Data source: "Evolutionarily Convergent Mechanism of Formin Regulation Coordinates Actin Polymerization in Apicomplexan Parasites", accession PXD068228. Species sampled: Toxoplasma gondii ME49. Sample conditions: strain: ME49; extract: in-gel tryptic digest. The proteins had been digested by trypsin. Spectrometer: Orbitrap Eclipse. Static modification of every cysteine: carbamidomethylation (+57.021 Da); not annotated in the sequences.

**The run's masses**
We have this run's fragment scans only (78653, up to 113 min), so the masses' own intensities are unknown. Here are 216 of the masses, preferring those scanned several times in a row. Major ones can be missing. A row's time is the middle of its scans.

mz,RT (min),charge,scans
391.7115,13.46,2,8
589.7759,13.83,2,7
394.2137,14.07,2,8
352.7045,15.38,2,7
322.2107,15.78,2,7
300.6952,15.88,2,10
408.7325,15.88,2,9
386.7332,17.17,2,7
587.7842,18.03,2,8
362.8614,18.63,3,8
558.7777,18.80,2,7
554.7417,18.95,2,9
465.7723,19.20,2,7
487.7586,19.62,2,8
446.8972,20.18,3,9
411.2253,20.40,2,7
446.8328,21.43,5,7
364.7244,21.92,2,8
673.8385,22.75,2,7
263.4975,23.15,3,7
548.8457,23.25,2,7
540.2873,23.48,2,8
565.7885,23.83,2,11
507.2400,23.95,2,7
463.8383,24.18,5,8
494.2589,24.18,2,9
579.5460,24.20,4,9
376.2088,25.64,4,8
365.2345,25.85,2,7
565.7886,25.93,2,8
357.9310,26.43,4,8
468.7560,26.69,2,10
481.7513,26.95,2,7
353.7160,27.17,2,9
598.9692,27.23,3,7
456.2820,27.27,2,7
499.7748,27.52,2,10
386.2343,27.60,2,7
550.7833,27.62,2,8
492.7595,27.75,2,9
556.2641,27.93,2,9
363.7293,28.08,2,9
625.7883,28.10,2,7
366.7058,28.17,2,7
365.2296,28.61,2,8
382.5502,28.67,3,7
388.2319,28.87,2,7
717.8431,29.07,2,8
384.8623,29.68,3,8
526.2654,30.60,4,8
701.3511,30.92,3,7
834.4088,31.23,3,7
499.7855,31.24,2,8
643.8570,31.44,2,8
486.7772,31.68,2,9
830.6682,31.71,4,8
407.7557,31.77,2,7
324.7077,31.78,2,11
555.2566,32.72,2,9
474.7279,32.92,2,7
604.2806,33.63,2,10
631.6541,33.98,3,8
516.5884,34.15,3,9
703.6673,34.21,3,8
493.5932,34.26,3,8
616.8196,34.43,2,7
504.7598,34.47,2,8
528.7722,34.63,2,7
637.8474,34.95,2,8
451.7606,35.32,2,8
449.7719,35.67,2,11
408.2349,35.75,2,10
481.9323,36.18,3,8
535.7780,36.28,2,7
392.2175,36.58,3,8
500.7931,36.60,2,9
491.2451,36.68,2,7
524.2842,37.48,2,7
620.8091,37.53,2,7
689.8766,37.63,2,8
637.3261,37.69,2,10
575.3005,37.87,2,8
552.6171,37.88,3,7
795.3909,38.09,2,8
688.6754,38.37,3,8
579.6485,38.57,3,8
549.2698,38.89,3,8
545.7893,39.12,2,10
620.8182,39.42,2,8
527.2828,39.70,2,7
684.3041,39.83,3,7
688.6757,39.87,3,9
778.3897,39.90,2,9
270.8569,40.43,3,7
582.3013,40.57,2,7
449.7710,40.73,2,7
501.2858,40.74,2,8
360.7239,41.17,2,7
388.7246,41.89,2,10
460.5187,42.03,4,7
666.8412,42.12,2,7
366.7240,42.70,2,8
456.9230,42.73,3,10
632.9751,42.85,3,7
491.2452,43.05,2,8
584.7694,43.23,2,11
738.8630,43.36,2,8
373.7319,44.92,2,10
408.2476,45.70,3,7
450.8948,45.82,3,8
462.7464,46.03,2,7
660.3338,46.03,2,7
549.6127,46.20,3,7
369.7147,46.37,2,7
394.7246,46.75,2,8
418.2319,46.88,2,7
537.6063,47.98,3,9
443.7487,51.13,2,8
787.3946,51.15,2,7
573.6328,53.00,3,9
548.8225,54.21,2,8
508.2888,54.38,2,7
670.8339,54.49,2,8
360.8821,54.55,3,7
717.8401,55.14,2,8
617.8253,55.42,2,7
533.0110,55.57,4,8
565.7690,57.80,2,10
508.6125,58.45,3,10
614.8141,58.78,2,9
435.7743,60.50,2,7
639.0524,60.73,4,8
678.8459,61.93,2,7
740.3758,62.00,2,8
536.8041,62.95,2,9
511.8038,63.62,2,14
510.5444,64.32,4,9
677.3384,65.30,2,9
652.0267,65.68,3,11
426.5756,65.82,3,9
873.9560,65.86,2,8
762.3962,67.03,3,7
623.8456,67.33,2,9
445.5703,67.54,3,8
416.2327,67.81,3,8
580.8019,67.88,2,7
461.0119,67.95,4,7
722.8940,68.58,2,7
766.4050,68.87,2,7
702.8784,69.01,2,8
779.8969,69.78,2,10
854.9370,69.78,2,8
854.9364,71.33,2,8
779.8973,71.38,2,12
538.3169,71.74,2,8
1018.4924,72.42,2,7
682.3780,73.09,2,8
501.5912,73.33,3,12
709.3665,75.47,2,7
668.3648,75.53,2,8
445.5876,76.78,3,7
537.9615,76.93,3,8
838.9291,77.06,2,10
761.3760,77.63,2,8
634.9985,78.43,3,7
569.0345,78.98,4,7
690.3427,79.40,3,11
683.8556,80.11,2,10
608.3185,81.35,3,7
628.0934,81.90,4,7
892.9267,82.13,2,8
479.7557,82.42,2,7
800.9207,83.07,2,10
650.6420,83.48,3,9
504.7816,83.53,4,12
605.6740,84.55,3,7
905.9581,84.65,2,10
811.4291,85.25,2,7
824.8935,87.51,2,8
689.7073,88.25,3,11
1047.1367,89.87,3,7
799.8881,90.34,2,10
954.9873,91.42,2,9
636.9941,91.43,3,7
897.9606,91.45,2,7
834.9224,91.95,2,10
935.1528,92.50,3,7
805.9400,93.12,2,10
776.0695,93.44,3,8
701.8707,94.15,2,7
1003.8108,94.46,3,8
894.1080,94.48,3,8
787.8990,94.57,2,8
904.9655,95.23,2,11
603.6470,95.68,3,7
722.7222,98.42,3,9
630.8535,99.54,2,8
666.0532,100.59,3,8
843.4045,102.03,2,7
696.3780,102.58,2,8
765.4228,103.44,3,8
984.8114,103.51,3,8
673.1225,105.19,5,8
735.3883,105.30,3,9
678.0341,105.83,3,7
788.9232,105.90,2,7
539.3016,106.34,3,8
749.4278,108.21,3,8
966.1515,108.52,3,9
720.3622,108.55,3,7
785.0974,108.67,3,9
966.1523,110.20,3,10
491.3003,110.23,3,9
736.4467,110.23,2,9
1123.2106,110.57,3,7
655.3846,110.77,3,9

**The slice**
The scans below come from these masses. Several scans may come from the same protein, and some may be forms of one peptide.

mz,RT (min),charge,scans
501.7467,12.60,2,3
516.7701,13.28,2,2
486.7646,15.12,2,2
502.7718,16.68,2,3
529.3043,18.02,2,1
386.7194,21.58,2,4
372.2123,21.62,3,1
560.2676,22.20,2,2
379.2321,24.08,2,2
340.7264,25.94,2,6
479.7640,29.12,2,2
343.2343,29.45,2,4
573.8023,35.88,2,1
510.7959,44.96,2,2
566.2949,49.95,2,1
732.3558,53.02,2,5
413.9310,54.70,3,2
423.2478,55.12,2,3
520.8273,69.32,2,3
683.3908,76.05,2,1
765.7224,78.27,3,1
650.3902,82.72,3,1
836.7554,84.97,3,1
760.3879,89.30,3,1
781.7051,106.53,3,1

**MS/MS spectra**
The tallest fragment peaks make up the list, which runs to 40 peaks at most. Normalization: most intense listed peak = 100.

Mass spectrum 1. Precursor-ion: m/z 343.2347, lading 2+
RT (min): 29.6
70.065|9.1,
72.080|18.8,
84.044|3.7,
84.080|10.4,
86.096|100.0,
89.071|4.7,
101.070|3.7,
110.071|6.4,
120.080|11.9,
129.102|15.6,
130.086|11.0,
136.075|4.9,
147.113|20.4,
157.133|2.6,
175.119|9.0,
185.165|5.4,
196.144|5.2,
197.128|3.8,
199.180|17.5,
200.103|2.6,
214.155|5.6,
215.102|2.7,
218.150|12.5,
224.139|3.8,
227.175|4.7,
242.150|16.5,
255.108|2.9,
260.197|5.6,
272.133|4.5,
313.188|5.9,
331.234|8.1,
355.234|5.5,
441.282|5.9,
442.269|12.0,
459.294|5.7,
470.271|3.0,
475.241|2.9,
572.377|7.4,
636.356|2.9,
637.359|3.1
Interpreted peaks:
72.080 → Imm-V
84.080 → Imm-K-17
86.096 → Imm-L/I
129.102 → y1-18
130.086 → y1-17
147.113 → y1
157.133 → a2
218.150 → y2
242.150 → internal AAV
331.234 → y3
355.234 → b4
572.377 → y6
First choice: LAAVLAK
How sure: 0.35
Other candidates: LAAVIAK 0.35
Mass alone cannot separate the I and L versions.
From: Adenylate kinase (TGME49_269050, S8EXY4), if the peptide is right

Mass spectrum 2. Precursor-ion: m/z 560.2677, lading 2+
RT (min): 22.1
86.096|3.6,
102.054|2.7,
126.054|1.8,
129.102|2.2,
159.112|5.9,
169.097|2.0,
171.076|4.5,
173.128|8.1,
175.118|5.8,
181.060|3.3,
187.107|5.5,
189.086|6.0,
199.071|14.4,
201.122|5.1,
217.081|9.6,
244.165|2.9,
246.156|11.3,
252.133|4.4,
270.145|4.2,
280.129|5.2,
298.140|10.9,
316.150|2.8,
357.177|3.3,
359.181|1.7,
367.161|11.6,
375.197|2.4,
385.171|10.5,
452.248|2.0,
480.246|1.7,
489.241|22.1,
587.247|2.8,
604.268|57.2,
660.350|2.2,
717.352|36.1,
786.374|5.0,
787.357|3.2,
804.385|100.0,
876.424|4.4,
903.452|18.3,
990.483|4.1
Interpreted peaks:
86.096 → Imm-L/I
102.054 → a1
159.112 → internal SV-28
169.097 → internal SV-18
173.128 → internal SL-28
175.118 → y1
187.107 → internal SV
189.086 → a2
199.071 → b2-18
201.122 → internal SL
217.081 → b2
246.156 → y2
298.140 → b3-18
316.150 → b3
359.181 → y6^2
375.197 → y3
385.171 → b4-18
489.241 → y4
587.247 → y5-17
604.268 → y5
717.352 → y6
786.374 → y7-18
787.357 → y7-17
804.385 → y7
903.452 → y8
990.483 → y9
First choice: ESVSLDNEAR
How sure: 0.99
From: Transmembrane protein (TGME49_269690, S8F4H5)

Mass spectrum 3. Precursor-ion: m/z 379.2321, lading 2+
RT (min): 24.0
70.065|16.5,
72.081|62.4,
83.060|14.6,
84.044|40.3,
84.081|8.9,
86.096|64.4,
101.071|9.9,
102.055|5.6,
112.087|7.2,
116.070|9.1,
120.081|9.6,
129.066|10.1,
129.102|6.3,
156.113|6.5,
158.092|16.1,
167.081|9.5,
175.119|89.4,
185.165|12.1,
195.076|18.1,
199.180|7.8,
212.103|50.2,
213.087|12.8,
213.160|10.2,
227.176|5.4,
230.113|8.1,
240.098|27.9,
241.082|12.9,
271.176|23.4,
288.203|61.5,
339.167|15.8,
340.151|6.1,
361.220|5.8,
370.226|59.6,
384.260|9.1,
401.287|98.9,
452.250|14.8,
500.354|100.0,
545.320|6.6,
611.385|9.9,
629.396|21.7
Interpreted peaks:
72.081 → Imm-V
84.044 → Imm-E-18
86.096 → Imm-L/I
101.071 → a2
102.055 → Imm-E
112.087 → Imm-R-17
129.066 → b2
158.092 → y1-17
175.119 → y1
185.165 → internal IV-28
199.180 → internal II-28
213.160 → internal IV
227.176 → internal II
230.113 → a3
240.098 → b3-18
370.226 → prec-18^2
500.354 → y4
611.385 → y5-18
629.396 → y5
First choice: AGEIIVR
How sure: 0.75
From: ATP synthase, putative (TGME49_226000, A0A125YRE3), if the peptide is right

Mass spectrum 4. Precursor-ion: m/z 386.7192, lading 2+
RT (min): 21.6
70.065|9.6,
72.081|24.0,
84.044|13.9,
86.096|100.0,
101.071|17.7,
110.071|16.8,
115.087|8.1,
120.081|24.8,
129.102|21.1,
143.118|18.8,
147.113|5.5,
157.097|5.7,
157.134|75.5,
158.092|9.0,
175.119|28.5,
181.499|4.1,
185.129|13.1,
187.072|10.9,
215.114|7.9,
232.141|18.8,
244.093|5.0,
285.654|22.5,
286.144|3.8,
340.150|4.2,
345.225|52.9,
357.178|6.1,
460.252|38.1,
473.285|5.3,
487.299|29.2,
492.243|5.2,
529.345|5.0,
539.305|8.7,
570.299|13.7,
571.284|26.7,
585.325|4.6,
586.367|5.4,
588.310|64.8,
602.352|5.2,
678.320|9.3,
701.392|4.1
Interpreted peaks:
84.044 → Imm-Q-17
86.096 → Imm-L/I
101.071 → Imm-Q
157.134 → a2
158.092 → y1-17
175.119 → y1
185.129 → b2
215.114 → y2-17
232.141 → y2
244.093 → internal QD
285.654 → y5-18^2
286.144 → y5-17^2
345.225 → y3
357.178 → internal LQD
460.252 → y4
570.299 → y5-18
571.284 → y5-17
588.310 → y5
701.392 → y6
First choice: ALQDLGR
How sure: 0.99
From: Transmembrane protein (TGME49_269690, S8F4H5)

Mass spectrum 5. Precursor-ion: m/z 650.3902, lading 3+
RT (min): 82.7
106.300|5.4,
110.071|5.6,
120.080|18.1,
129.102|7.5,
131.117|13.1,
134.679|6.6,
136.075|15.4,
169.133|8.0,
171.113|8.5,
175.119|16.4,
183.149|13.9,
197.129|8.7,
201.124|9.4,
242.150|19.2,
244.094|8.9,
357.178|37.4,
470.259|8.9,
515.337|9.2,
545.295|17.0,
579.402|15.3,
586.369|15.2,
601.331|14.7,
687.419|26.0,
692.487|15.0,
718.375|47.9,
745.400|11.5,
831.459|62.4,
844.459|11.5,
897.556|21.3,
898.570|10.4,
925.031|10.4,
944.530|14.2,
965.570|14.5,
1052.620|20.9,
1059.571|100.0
Interpreted peaks:
175.119 → y1
242.150 → internal AVA
515.337 → y5
579.402 → b5
586.369 → y6
687.419 → y7
692.487 → b6
897.556 → y9
965.570 → b9
1052.620 → b10
First choice: IRPVILTGDSPLTAVAVAR
How sure: 0.90
From: Haloacid dehalogenase family hydrolase domain-containing protein (TGME49_236860, S8EZJ7)

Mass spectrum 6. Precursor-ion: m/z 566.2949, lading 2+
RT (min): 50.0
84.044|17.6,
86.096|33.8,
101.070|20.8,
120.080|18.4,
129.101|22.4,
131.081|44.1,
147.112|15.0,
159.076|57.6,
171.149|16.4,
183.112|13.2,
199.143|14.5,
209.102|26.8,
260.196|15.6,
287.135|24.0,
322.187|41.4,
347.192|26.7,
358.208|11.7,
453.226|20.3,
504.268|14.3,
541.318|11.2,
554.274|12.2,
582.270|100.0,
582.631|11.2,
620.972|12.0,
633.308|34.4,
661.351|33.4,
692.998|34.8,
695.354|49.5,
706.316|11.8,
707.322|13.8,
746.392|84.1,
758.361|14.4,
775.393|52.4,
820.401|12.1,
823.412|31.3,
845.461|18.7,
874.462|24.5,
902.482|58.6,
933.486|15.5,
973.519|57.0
Interpreted peaks:
84.044 → Imm-E-18
86.096 → Imm-L/I
129.101 → y1-18
131.081 → a2
147.112 → y1
159.076 → b2
260.196 → y2
287.135 → b4
504.268 → y4
633.308 → y5
746.392 → y6
845.461 → y7
902.482 → y8
973.519 → y9
First choice: SAAGVIEEDLK
How sure: 0.90
From: Transmembrane protein (TGME49_269690, S8F4H5)

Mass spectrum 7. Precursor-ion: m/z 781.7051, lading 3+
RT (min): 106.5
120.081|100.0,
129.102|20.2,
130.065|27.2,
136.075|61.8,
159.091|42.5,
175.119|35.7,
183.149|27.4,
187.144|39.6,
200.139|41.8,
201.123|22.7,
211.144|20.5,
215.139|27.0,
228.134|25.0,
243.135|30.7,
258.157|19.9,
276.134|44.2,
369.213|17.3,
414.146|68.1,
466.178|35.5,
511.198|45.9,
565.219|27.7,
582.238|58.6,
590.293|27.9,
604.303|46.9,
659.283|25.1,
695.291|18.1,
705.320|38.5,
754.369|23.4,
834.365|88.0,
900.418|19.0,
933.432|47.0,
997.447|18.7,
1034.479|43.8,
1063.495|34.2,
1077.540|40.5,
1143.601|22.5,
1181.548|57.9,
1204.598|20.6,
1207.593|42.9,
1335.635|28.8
Interpreted peaks:
120.081 → Imm-F
136.075 → Imm-Y
175.119 → y1
187.144 → a2
201.123 → internal TV
215.139 → b2
590.293 → y5
659.283 → b6
705.320 → y6
754.369 → b7-18
834.365 → y7
933.432 → y8
1034.479 → y9
1063.495 → b9
1181.548 → y10
First choice: TLDEEAIQYVFTVEDETANR
How sure: 0.99
From: Haloacid dehalogenase family hydrolase domain-containing protein (TGME49_236860, S8EZJ7)

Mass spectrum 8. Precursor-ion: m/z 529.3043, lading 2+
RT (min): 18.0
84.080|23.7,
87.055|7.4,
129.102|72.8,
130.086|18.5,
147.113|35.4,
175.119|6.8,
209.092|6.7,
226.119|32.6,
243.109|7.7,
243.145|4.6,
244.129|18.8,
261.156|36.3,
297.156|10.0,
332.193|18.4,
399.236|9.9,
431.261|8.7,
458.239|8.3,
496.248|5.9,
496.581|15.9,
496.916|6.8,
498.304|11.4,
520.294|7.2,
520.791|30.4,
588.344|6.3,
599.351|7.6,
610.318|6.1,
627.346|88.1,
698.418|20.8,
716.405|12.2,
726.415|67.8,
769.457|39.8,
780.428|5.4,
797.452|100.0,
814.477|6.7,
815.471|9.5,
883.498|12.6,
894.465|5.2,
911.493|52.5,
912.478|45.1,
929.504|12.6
Interpreted peaks:
84.080 → Imm-K-17
87.055 → Imm-N
129.102 → y1-18
130.086 → y1-17
147.113 → y1
243.145 → y2-18
244.129 → y2-17
261.156 → y2
332.193 → y3
399.236 → b3
431.261 → y4
498.304 → b4
520.294 → prec-18^2
520.791 → prec-17^2
599.351 → a5
610.318 → b5-17
627.346 → b5
698.418 → a6
726.415 → b6
769.457 → a7
780.428 → b7-17
797.452 → b7
883.498 → a8
894.465 → b8-17
911.493 → b8
First choice: RLEVEVANK
How sure: 0.99
From: Transmembrane protein (TGME49_269690, S8F4H5)

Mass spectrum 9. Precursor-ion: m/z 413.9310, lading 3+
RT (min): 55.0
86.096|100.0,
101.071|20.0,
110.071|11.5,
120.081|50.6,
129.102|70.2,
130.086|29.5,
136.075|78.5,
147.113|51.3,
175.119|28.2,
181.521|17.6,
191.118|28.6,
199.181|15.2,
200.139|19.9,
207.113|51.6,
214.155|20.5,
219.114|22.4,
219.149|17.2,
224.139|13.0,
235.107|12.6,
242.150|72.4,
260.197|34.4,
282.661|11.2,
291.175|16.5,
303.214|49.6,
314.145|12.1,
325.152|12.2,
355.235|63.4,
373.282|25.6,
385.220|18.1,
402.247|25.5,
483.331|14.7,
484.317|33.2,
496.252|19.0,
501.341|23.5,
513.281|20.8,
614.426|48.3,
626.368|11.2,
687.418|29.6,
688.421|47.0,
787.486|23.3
Interpreted peaks:
86.096 → Imm-L/I
101.071 → Imm-Q
120.081 → b3-18^2
129.102 → y1-18
130.086 → y1-17
147.113 → y1
200.139 → b2
260.197 → y2
314.145 → internal GQQ
355.235 → internal QLL
373.282 → y3
385.220 → b4
483.331 → y4-18
484.317 → y4-17
496.252 → b5-17
501.341 → y4
513.281 → b5
614.426 → y5
626.368 → b6
First choice: AKGQQLLQLIK
How sure: 0.99
From: Transmembrane protein (TGME49_269690, S8F4H5)

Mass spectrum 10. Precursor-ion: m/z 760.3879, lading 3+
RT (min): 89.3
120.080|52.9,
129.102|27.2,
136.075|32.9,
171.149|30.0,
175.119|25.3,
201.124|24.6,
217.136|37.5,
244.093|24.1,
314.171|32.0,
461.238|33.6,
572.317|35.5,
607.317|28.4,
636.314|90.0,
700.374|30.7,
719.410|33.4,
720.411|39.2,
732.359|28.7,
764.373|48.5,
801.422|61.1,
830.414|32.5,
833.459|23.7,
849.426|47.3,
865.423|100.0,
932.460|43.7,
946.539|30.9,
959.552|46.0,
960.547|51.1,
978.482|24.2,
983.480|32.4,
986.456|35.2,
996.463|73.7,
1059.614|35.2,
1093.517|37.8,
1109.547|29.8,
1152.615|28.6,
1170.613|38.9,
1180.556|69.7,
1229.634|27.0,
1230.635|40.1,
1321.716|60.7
Interpreted peaks:
175.119 → y1
572.317 → y6-64
636.314 → y6
700.374 → y7-64
764.373 → y7
801.422 → y8-64
865.423 → y8
932.460 → y20-18^2
996.463 → y9
1109.547 → y10
1170.613 → b15
First choice: GGLGLTGGLAGSSAALMTQGIM[Oxidation]GSR
How sure: 0.90
From: Transmembrane protein (TGME49_269690, S8F4H5)

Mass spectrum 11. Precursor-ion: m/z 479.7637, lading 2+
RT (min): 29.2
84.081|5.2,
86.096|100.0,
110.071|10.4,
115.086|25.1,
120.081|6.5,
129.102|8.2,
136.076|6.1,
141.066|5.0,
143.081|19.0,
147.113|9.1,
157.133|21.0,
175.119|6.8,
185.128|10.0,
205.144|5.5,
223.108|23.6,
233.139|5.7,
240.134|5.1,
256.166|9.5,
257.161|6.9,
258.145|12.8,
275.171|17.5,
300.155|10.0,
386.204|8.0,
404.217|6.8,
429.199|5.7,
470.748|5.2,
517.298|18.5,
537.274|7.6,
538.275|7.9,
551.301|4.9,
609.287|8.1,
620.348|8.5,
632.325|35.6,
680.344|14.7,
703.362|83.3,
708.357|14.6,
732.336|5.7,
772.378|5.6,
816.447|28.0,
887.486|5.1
Interpreted peaks:
84.081 → Imm-K-17
86.096 → Imm-L/I
115.086 → a2
129.102 → y1-18
143.081 → b2
147.113 → y1
157.133 → internal AI-28
185.128 → internal AI
256.166 → b3
257.161 → y2-18
258.145 → y2-17
275.171 → y2
300.155 → internal IAD
386.204 → y3-18
404.217 → y3
429.199 → internal ADLE
517.298 → y4
632.325 → y5
703.362 → y6
816.447 → y7
887.486 → y8
First choice: AAIADLEQK
How sure: 0.99
From: Transmembrane protein (TGME49_269690, S8F4H5)

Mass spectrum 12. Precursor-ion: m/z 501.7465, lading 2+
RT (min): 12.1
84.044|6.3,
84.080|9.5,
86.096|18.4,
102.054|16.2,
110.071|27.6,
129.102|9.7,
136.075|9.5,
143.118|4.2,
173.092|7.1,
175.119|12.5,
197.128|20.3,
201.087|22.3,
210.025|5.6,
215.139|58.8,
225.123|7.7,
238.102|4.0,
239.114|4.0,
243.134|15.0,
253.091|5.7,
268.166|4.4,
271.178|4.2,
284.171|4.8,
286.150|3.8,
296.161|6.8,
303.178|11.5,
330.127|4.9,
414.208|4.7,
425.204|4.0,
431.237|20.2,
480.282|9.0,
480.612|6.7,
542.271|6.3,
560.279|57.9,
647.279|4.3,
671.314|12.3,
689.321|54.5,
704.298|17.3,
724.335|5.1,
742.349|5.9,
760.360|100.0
Interpreted peaks:
84.044 → Imm-E-18
86.096 → Imm-L/I
102.054 → a1
173.092 → internal AE-28
175.119 → y1
201.087 → internal AE
215.139 → a2
225.123 → b2-18
243.134 → b2
286.150 → y2-17
296.161 → b3-18
303.178 → y2
330.127 → internal AEE
414.208 → y3-17
425.204 → b4-18
431.237 → y3
542.271 → y4-18
560.279 → y4
671.314 → y5-18
689.321 → y5
742.349 → y6-18
760.360 → y6
First choice: ELAEEQQR
How sure: 0.99
From: Transmembrane protein (TGME49_269690, S8F4H5)

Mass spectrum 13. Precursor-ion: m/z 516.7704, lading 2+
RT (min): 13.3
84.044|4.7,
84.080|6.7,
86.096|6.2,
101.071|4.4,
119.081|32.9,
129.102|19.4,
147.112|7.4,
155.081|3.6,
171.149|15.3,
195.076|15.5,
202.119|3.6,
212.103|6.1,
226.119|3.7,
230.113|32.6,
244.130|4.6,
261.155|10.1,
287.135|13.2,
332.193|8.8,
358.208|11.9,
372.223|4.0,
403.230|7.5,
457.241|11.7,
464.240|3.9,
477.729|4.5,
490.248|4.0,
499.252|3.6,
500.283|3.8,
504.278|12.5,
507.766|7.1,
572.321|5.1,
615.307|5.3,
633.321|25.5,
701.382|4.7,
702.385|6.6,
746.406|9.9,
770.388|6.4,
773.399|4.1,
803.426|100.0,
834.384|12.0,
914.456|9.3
Interpreted peaks:
84.044 → Imm-E-18
84.080 → Imm-K-17
86.096 → Imm-L/I
101.071 → Imm-Q
129.102 → y1-18
147.112 → y1
202.119 → a2
212.103 → b2-18
230.113 → b2
244.130 → y2-17
261.155 → y2
287.135 → b3
332.193 → y3
403.230 → y4
457.241 → y9-18^2
504.278 → y5
507.766 → prec-18^2
615.307 → y6-18
633.321 → y6
746.406 → y7
803.426 → y8
914.456 → y9-17
First choice: TQGIETAANK
How sure: 0.99
From: Transmembrane protein (TGME49_269690, S8F4H5)

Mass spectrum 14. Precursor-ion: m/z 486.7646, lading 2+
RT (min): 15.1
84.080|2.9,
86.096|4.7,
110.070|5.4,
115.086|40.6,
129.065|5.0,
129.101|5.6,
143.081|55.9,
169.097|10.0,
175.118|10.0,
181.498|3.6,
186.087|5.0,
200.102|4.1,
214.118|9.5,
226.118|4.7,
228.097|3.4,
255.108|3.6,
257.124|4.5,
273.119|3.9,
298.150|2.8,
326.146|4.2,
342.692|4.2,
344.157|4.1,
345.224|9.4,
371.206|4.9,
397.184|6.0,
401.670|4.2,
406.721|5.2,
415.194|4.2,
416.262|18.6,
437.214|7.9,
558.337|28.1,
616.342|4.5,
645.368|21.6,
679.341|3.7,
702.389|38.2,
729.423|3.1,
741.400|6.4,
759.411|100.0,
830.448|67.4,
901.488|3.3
Interpreted peaks:
86.096 → Imm-L/I
115.086 → a2
129.065 → internal AG
143.081 → b2
175.118 → y1
186.087 → internal AGG
200.102 → internal AAG
214.118 → b3
257.124 → internal AAGG
273.119 → internal AGGS
342.692 → y8-18^2
345.224 → y3
371.206 → y9-18^2
397.184 → b6-18
406.721 → y10-18^2
415.194 → b6
416.262 → y4
558.337 → y6
645.368 → y7
702.389 → y8
741.400 → y9-18
759.411 → y9
830.448 → y10
901.488 → y11
First choice: AAAGGSAAAGLR
How sure: 0.99
From: Transmembrane protein (TGME49_269690, S8F4H5)

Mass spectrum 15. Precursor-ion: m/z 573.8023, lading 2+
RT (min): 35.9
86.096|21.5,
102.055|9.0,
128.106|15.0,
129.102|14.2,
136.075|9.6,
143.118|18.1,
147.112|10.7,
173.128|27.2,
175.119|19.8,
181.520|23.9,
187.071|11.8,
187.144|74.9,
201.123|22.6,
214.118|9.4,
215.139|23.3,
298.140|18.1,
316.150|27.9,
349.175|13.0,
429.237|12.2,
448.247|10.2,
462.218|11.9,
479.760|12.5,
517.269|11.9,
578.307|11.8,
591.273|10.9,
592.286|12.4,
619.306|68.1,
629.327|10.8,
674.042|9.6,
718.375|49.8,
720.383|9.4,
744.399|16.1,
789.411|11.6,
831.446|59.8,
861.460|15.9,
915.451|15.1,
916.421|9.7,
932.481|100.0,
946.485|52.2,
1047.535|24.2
Interpreted peaks:
86.096 → Imm-L/I
129.102 → y1-18
147.112 → y1
173.128 → a2
201.123 → b2
214.118 → internal NV
298.140 → b3-18
316.150 → b3
349.175 → y3
429.237 → b4
448.247 → y4
619.306 → y6
718.375 → y7
831.446 → y8
946.485 → y9
1047.535 → y10
First choice: VTDLVGNVSDK
How sure: 0.99
From: Haloacid dehalogenase family hydrolase domain-containing protein (TGME49_236860, S8EZJ7)

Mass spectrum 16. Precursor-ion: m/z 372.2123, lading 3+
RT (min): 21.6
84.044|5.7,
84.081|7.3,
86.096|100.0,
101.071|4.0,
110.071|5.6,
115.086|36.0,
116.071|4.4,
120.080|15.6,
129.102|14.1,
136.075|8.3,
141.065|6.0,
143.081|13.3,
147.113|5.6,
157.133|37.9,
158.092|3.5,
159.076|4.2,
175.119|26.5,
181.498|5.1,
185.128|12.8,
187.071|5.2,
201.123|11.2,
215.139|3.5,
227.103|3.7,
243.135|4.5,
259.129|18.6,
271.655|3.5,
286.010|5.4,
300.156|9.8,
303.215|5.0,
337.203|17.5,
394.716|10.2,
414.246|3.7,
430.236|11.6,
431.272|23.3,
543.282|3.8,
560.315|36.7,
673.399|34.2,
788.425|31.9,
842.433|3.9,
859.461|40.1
Relative to scan 11, this peptide measures about 156.10 Da heavier. The peaks in common include that scan's b2. Moved by the same mass: scan 11's y1 to 303.215 (y2 here), y2 to 431.272 (y3 here), y3 to 560.315 (y4 here), y4 to 673.399 (y5 here), y5 to 788.425 (y6 here).
Interpreted peaks:
84.044 → Imm-E-18
84.081 → Imm-K-17
86.096 → Imm-L/I
101.071 → Imm-Q
115.086 → a2
143.081 → b2
157.133 → internal AI-28
158.092 → y1-17
159.076 → internal AD-28
175.119 → y1
185.128 → internal AI
187.071 → internal AD
215.139 → internal LE-28
243.135 → internal LE
271.655 → y4-18^2
300.156 → internal IAD
303.215 → y2
337.203 → y5^2
394.716 → y6^2
414.246 → y3-17
430.236 → y7^2
431.272 → y3
560.315 → y4
673.399 → y5
788.425 → y6
842.433 → y7-17
859.461 → y7
First choice: AAIADLEQKR
How sure: 0.99
From: Transmembrane protein (TGME49_269690, S8F4H5)

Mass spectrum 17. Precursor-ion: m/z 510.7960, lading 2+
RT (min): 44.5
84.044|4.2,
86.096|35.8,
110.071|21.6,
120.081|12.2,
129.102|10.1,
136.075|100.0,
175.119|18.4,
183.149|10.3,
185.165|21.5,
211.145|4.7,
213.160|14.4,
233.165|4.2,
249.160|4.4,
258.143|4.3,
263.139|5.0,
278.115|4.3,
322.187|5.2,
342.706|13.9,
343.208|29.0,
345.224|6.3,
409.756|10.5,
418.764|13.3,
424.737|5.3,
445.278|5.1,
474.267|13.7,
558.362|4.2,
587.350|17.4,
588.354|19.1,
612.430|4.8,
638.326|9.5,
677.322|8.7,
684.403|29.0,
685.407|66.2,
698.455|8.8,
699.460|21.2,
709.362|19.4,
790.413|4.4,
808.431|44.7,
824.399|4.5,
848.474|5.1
Interpreted peaks:
86.096 → Imm-L/I
120.081 → Imm-F
175.119 → y1
185.165 → a2
213.160 → b2
322.187 → y2
638.326 → y5
709.362 → y6
790.413 → y7-18
808.431 → y7
First choice: LVVANTTFR
How sure: 0.99
From: Haloacid dehalogenase family hydrolase domain-containing protein (TGME49_236860, S8EZJ7)

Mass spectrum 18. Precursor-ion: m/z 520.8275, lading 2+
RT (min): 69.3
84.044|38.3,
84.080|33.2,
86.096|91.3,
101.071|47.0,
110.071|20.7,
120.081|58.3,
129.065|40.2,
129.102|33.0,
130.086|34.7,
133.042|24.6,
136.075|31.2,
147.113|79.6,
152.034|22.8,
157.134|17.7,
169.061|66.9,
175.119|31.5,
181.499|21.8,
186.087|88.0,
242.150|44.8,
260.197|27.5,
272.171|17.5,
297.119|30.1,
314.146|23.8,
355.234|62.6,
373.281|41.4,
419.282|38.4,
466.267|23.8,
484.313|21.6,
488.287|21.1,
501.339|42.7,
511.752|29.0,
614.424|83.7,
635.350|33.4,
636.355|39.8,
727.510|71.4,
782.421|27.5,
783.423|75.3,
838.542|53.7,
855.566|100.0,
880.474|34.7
Compared with scan 9, the neutral mass is about 199.13 Da lighter. Recurring here: scan 9's y1, y2, y3, y4 and y5. Shifted by that mass: that scan's b4 to 186.087 (b2 here), b5 to 314.146 (b3 here).
Interpreted peaks:
84.044 → Imm-Q-17
84.080 → Imm-K-17
86.096 → Imm-L/I
101.071 → Imm-Q
129.102 → y1-18
130.086 → y1-17
147.113 → y1
169.061 → b2-17
186.087 → b2
242.150 → internal QL
260.197 → y2
297.119 → b3-17
314.146 → b3
355.234 → internal QLL
373.281 → y3
484.313 → y4-17
501.339 → y4
614.424 → y5
727.510 → y6
838.542 → y7-17
855.566 → y7
First choice: GQQLLQLIK
How sure: 0.99
From: Transmembrane protein (TGME49_269690, S8F4H5)

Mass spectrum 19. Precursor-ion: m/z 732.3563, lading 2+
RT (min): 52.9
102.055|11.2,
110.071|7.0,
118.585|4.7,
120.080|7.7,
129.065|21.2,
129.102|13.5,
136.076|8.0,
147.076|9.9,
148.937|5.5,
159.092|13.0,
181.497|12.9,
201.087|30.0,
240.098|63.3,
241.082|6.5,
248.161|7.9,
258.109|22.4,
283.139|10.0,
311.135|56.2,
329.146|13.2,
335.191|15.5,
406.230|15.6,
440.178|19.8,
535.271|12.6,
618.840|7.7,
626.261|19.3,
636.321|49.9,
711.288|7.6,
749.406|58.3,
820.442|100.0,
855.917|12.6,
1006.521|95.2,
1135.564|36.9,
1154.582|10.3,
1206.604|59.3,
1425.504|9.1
Interpreted peaks:
102.055 → a1
129.102 → y1-18
159.092 → Imm-W
201.087 → internal AE
240.098 → b2-18
241.082 → b2-17
248.161 → y2
258.109 → b2
311.135 → b3-18
329.146 → b3
335.191 → y3
406.230 → y4
440.178 → b4-18
535.271 → y5
626.261 → b5-18
636.321 → y6
749.406 → y7
820.442 → y8
1006.521 → y9
1135.564 → y10
1206.604 → y11
First choice: EQAEWALTEASTK
How sure: 0.99
From: Transmembrane protein (TGME49_269690, S8F4H5)

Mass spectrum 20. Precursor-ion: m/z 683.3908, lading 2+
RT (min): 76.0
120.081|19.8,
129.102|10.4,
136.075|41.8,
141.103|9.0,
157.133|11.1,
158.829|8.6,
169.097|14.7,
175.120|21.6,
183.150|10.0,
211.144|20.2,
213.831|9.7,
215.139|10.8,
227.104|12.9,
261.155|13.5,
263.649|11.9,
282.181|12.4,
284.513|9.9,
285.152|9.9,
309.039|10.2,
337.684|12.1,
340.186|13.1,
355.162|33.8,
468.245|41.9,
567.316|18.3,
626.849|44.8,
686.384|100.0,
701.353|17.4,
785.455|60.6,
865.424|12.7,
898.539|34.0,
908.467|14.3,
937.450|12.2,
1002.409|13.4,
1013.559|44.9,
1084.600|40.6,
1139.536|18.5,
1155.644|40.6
Interpreted peaks:
141.103 → internal PA-28
169.097 → internal PA
175.120 → y1
183.150 → a2
211.144 → b2
282.181 → b3
355.162 → internal PAAD
468.245 → b5
567.316 → internal PAADIV
626.849 → y12^2
686.384 → y6
785.455 → y7
898.539 → y8
1013.559 → y9
1084.600 → y10
1155.644 → y11
First choice: IPAADIVPSDIVR
How sure: 0.99
From: Haloacid dehalogenase family hydrolase domain-containing protein (TGME49_236860, S8EZJ7)

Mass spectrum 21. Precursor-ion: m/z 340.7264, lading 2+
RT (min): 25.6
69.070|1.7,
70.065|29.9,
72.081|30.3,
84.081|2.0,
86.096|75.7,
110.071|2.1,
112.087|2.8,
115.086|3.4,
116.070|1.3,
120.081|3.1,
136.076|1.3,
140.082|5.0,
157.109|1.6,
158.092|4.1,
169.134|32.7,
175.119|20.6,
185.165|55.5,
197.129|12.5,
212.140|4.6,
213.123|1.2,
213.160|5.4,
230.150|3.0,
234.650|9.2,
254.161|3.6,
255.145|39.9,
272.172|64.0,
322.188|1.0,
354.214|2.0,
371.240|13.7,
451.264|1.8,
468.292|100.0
Interpreted peaks: nothing assigned
First choice: unidentified

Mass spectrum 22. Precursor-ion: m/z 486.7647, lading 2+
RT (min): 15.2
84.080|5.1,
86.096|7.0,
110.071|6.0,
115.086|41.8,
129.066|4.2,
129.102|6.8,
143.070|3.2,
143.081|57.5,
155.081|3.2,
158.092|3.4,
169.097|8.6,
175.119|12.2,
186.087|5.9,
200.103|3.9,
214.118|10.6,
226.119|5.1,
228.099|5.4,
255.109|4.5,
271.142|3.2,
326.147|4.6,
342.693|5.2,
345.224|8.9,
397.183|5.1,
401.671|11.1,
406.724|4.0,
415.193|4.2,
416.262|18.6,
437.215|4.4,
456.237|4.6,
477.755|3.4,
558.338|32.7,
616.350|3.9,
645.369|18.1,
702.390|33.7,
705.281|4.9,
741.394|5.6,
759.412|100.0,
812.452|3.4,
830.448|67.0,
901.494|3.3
Same precursor as scan 14 and at about the same time. The peaks in common include that scan's y3, y4, y6, y7, y8, y9, y10 and y11.
Interpreted peaks:
86.096 → Imm-L/I
115.086 → a2
129.066 → internal AG
143.081 → b2
158.092 → y1-17
175.119 → y1
186.087 → internal AGG
200.103 → internal AAG
214.118 → b3
271.142 → b4
342.693 → y8-18^2
345.224 → y3
397.183 → b6-18
406.724 → y10-18^2
415.193 → b6
416.262 → y4
477.755 → prec-18^2
558.338 → y6
645.369 → y7
702.390 → y8
741.394 → y9-18
759.412 → y9
830.448 → y10
901.494 → y11
First choice: AAAGGSAAAGLR
How sure: 0.99
From: Transmembrane protein (TGME49_269690, S8F4H5)

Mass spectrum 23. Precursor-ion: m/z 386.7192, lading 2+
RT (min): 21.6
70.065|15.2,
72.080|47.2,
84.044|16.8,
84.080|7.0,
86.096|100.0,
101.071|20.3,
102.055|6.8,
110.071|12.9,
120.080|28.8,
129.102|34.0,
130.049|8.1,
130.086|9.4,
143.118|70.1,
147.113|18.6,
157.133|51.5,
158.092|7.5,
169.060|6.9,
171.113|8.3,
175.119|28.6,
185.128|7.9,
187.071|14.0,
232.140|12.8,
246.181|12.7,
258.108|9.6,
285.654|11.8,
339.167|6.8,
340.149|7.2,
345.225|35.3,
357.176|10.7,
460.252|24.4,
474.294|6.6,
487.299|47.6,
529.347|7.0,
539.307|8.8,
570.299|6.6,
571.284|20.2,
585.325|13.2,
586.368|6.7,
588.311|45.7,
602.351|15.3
The same precursor as scan 4 and at about the same time. The peaks in common include that scan's b2, y1, y2, y3, y4 and y5.
Interpreted peaks:
84.044 → Imm-Q-17
86.096 → Imm-L/I
101.071 → Imm-Q
143.118 → internal LG-28
157.133 → a2
158.092 → y1-17
171.113 → internal LG
175.119 → y1
185.128 → b2
232.140 → y2
285.654 → y5-18^2
345.225 → y3
357.176 → internal LQD
460.252 → y4
570.299 → y5-18
571.284 → y5-17
588.311 → y5
First choice: ALQDLGR
How sure: 0.98
From: Transmembrane protein (TGME49_269690, S8F4H5)

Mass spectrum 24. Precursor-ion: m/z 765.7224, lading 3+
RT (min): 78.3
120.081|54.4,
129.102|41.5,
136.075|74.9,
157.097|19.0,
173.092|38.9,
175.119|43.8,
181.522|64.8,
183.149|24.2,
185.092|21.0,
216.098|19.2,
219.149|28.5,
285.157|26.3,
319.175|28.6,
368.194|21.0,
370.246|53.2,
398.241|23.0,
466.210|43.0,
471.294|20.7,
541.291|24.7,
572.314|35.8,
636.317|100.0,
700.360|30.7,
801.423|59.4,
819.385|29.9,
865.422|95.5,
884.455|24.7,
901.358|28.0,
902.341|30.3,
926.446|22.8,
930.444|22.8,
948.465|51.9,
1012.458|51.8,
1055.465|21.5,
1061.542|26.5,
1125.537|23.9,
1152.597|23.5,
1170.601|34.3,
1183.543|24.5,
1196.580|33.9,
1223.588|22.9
Relative to scan 10, the neutral mass is about 16.00 Da heavier. Shared peaks include that scan's y1, y6 and y8. Shifted by that mass: that scan's y9 to 1012.458, y10 to 1125.537.
Interpreted peaks:
175.119 → y1
216.098 → internal TGG
285.157 → b4
319.175 → y3
370.246 → a5
398.241 → b5
466.210 → y4
572.314 → y6-64
636.317 → y6
801.423 → y8-64
865.422 → y8
948.465 → y9-64
1012.458 → y9
1061.542 → y10-64
1125.537 → y10
1152.597 → b15-18
1196.580 → y11
First choice: GGLGLTGGLAGSSAALM[Oxidation]TQGIM[Oxidation]GSR
How sure: 0.90
From: Transmembrane protein (TGME49_269690, S8F4H5)

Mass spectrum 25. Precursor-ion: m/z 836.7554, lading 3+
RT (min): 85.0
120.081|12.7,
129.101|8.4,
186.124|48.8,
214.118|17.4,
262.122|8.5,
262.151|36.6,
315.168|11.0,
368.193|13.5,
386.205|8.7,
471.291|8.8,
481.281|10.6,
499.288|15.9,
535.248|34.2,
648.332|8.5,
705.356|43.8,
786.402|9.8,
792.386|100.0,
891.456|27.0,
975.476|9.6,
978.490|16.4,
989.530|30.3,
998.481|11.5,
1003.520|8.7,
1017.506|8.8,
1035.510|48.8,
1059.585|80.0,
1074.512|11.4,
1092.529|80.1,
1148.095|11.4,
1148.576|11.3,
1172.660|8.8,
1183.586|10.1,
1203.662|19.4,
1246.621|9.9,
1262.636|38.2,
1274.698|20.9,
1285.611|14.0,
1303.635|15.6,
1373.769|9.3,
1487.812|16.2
Interpreted peaks:
262.151 → y2
315.168 → b4
368.193 → b5-18
386.205 → b5
471.291 → a6
481.281 → b6-18
499.288 → b6
535.248 → y5
648.332 → y6
705.356 → y7
792.386 → y8
891.456 → y9
978.490 → y10
1017.506 → y11-18
1035.510 → y11
1074.512 → y12-18
1092.529 → y12
1246.621 → b15
1262.636 → y14
1285.611 → b16-18
1303.635 → b16
First choice: GGSLALGGSATGSMVGLGGSVSGLGTDSR
How sure: 0.90
From: Transmembrane protein (TGME49_269690, S8F4H5)

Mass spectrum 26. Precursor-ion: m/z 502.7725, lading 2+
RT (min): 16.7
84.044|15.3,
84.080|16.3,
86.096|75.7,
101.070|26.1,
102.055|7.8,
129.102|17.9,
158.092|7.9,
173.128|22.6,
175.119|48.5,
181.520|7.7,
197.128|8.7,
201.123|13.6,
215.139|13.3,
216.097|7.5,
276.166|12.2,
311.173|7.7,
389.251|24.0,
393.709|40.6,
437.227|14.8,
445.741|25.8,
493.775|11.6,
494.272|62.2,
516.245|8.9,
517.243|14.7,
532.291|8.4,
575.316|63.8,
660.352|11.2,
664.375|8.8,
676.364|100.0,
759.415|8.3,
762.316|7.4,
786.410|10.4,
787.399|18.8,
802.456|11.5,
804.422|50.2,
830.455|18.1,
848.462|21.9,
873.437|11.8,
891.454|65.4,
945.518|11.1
Interpreted peaks:
84.044 → Imm-E-18
86.096 → Imm-L/I
101.070 → Imm-Q
102.055 → Imm-E
158.092 → y1-17
173.128 → a2
175.119 → y1
197.128 → internal IT-18
201.123 → b2
215.139 → internal IT
216.097 → internal SQ
276.166 → y2
311.173 → b3-18
389.251 → y3
393.709 → y7-18^2
437.227 → y8-18^2
575.316 → y5
676.364 → y6
786.410 → y7-18
787.399 → y7-17
804.422 → y7
873.437 → y8-18
891.454 → y8
First choice: LSQTGEITR
How sure: 0.99
From: Transmembrane protein (TGME49_269690, S8F4H5)

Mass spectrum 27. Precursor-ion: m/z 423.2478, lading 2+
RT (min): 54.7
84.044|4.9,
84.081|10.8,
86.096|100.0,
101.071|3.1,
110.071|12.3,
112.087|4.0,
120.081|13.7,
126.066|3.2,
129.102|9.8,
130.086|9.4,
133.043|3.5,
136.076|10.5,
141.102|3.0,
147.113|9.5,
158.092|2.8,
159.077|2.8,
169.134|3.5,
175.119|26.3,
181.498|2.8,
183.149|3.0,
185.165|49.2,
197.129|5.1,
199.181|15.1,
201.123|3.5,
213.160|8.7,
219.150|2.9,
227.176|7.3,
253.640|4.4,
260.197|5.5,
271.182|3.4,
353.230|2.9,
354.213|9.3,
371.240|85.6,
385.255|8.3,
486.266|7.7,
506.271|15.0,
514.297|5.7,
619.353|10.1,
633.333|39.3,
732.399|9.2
Interpreted peaks:
86.096 → Imm-L/I
112.087 → Imm-R-17
120.081 → Imm-F
158.092 → y1-17
169.134 → internal PV-28
175.119 → y1
185.165 → a2
197.129 → internal PV
213.160 → b2
353.230 → y3-18
354.213 → y3-17
371.240 → y3
486.266 → y4
633.333 → y5
732.399 → y6
First choice: LVFDPVR
How sure: 0.99
From: Haloacid dehalogenase family hydrolase domain-containing protein (TGME49_236860, S8EZJ7)

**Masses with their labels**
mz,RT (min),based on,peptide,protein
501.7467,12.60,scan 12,ELAEEQQR,Transmembrane protein (S8F4H5)
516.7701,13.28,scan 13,TQGIETAANK,Transmembrane protein (S8F4H5)
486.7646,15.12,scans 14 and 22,AAAGGSAAAGLR,Transmembrane protein (S8F4H5)
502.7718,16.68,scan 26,LSQTGEITR,Transmembrane protein (S8F4H5)
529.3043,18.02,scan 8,RLEVEVANK,Transmembrane protein (S8F4H5)
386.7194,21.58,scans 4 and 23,ALQDLGR,Transmembrane protein (S8F4H5)
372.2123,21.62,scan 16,AAIADLEQKR,Transmembrane protein (S8F4H5)
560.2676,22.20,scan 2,ESVSLDNEAR,Transmembrane protein (S8F4H5)
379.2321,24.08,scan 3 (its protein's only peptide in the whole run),AGEIIVR (uncertain),"ATP synthase, putative (A0A125YRE3), if the peptide is right (rests on one peptide)"
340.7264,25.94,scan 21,unknown,-
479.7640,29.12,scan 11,AAIADLEQK,Transmembrane protein (S8F4H5)
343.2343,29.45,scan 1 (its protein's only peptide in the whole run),LAAVLAK (only a guess),"Adenylate kinase (S8EXY4), if the peptide is right (rests on one peptide)"
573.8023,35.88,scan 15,VTDLVGNVSDK,Haloacid dehalogenase family hydrolase domain-containing protein (S8EZJ7)
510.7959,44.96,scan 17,LVVANTTFR,Haloacid dehalogenase family hydrolase domain-containing protein (S8EZJ7)
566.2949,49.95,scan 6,SAAGVIEEDLK,Transmembrane protein (S8F4H5)
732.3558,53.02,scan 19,EQAEWALTEASTK,Transmembrane protein (S8F4H5)
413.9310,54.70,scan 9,AKGQQLLQLIK,Transmembrane protein (S8F4H5)
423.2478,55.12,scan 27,LVFDPVR,Haloacid dehalogenase family hydrolase domain-containing protein (S8EZJ7)
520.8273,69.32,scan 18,GQQLLQLIK,Transmembrane protein (S8F4H5)
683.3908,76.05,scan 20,IPAADIVPSDIVR,Haloacid dehalogenase family hydrolase domain-containing protein (S8EZJ7)
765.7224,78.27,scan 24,GGLGLTGGLAGSSAALM[Oxidation]TQGIM[Oxidation]GSR,Transmembrane protein (S8F4H5)
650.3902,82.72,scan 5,IRPVILTGDSPLTAVAVAR,Haloacid dehalogenase family hydrolase domain-containing protein (S8EZJ7)
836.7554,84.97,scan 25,GGSLALGGSATGSMVGLGGSVSGLGTDSR,Transmembrane protein (S8F4H5)
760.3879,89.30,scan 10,GGLGLTGGLAGSSAALMTQGIM[Oxidation]GSR,Transmembrane protein (S8F4H5)
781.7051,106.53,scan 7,TLDEEAIQYVFTVEDETANR,Haloacid dehalogenase family hydrolase domain-containing protein (S8EZJ7)

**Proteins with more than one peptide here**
- Scans 2, 4, 6, 8, 9, 10, 11, 12, 13, 14, 16, 18, 19, 22, 23, 24, 25 and 26: 15 peptides of Transmembrane protein (TGME49_269690, S8F4H5). These scans cover residues 448-457, 499-509, 514-520, 559-569, 572-580, 599-611, 657-707, 727-745, 748-755 and 783-807 of its 865 residues.
- Scans 5, 7, 15, 17, 20 and 27: 6 peptides of Haloacid dehalogenase family hydrolase domain-containing protein (TGME49_236860, S8EZJ7). These scans cover residues 684-692, 805-817, 903-922, 1323-1329, 1447-1465 and 2032-2042 of its 2473 residues.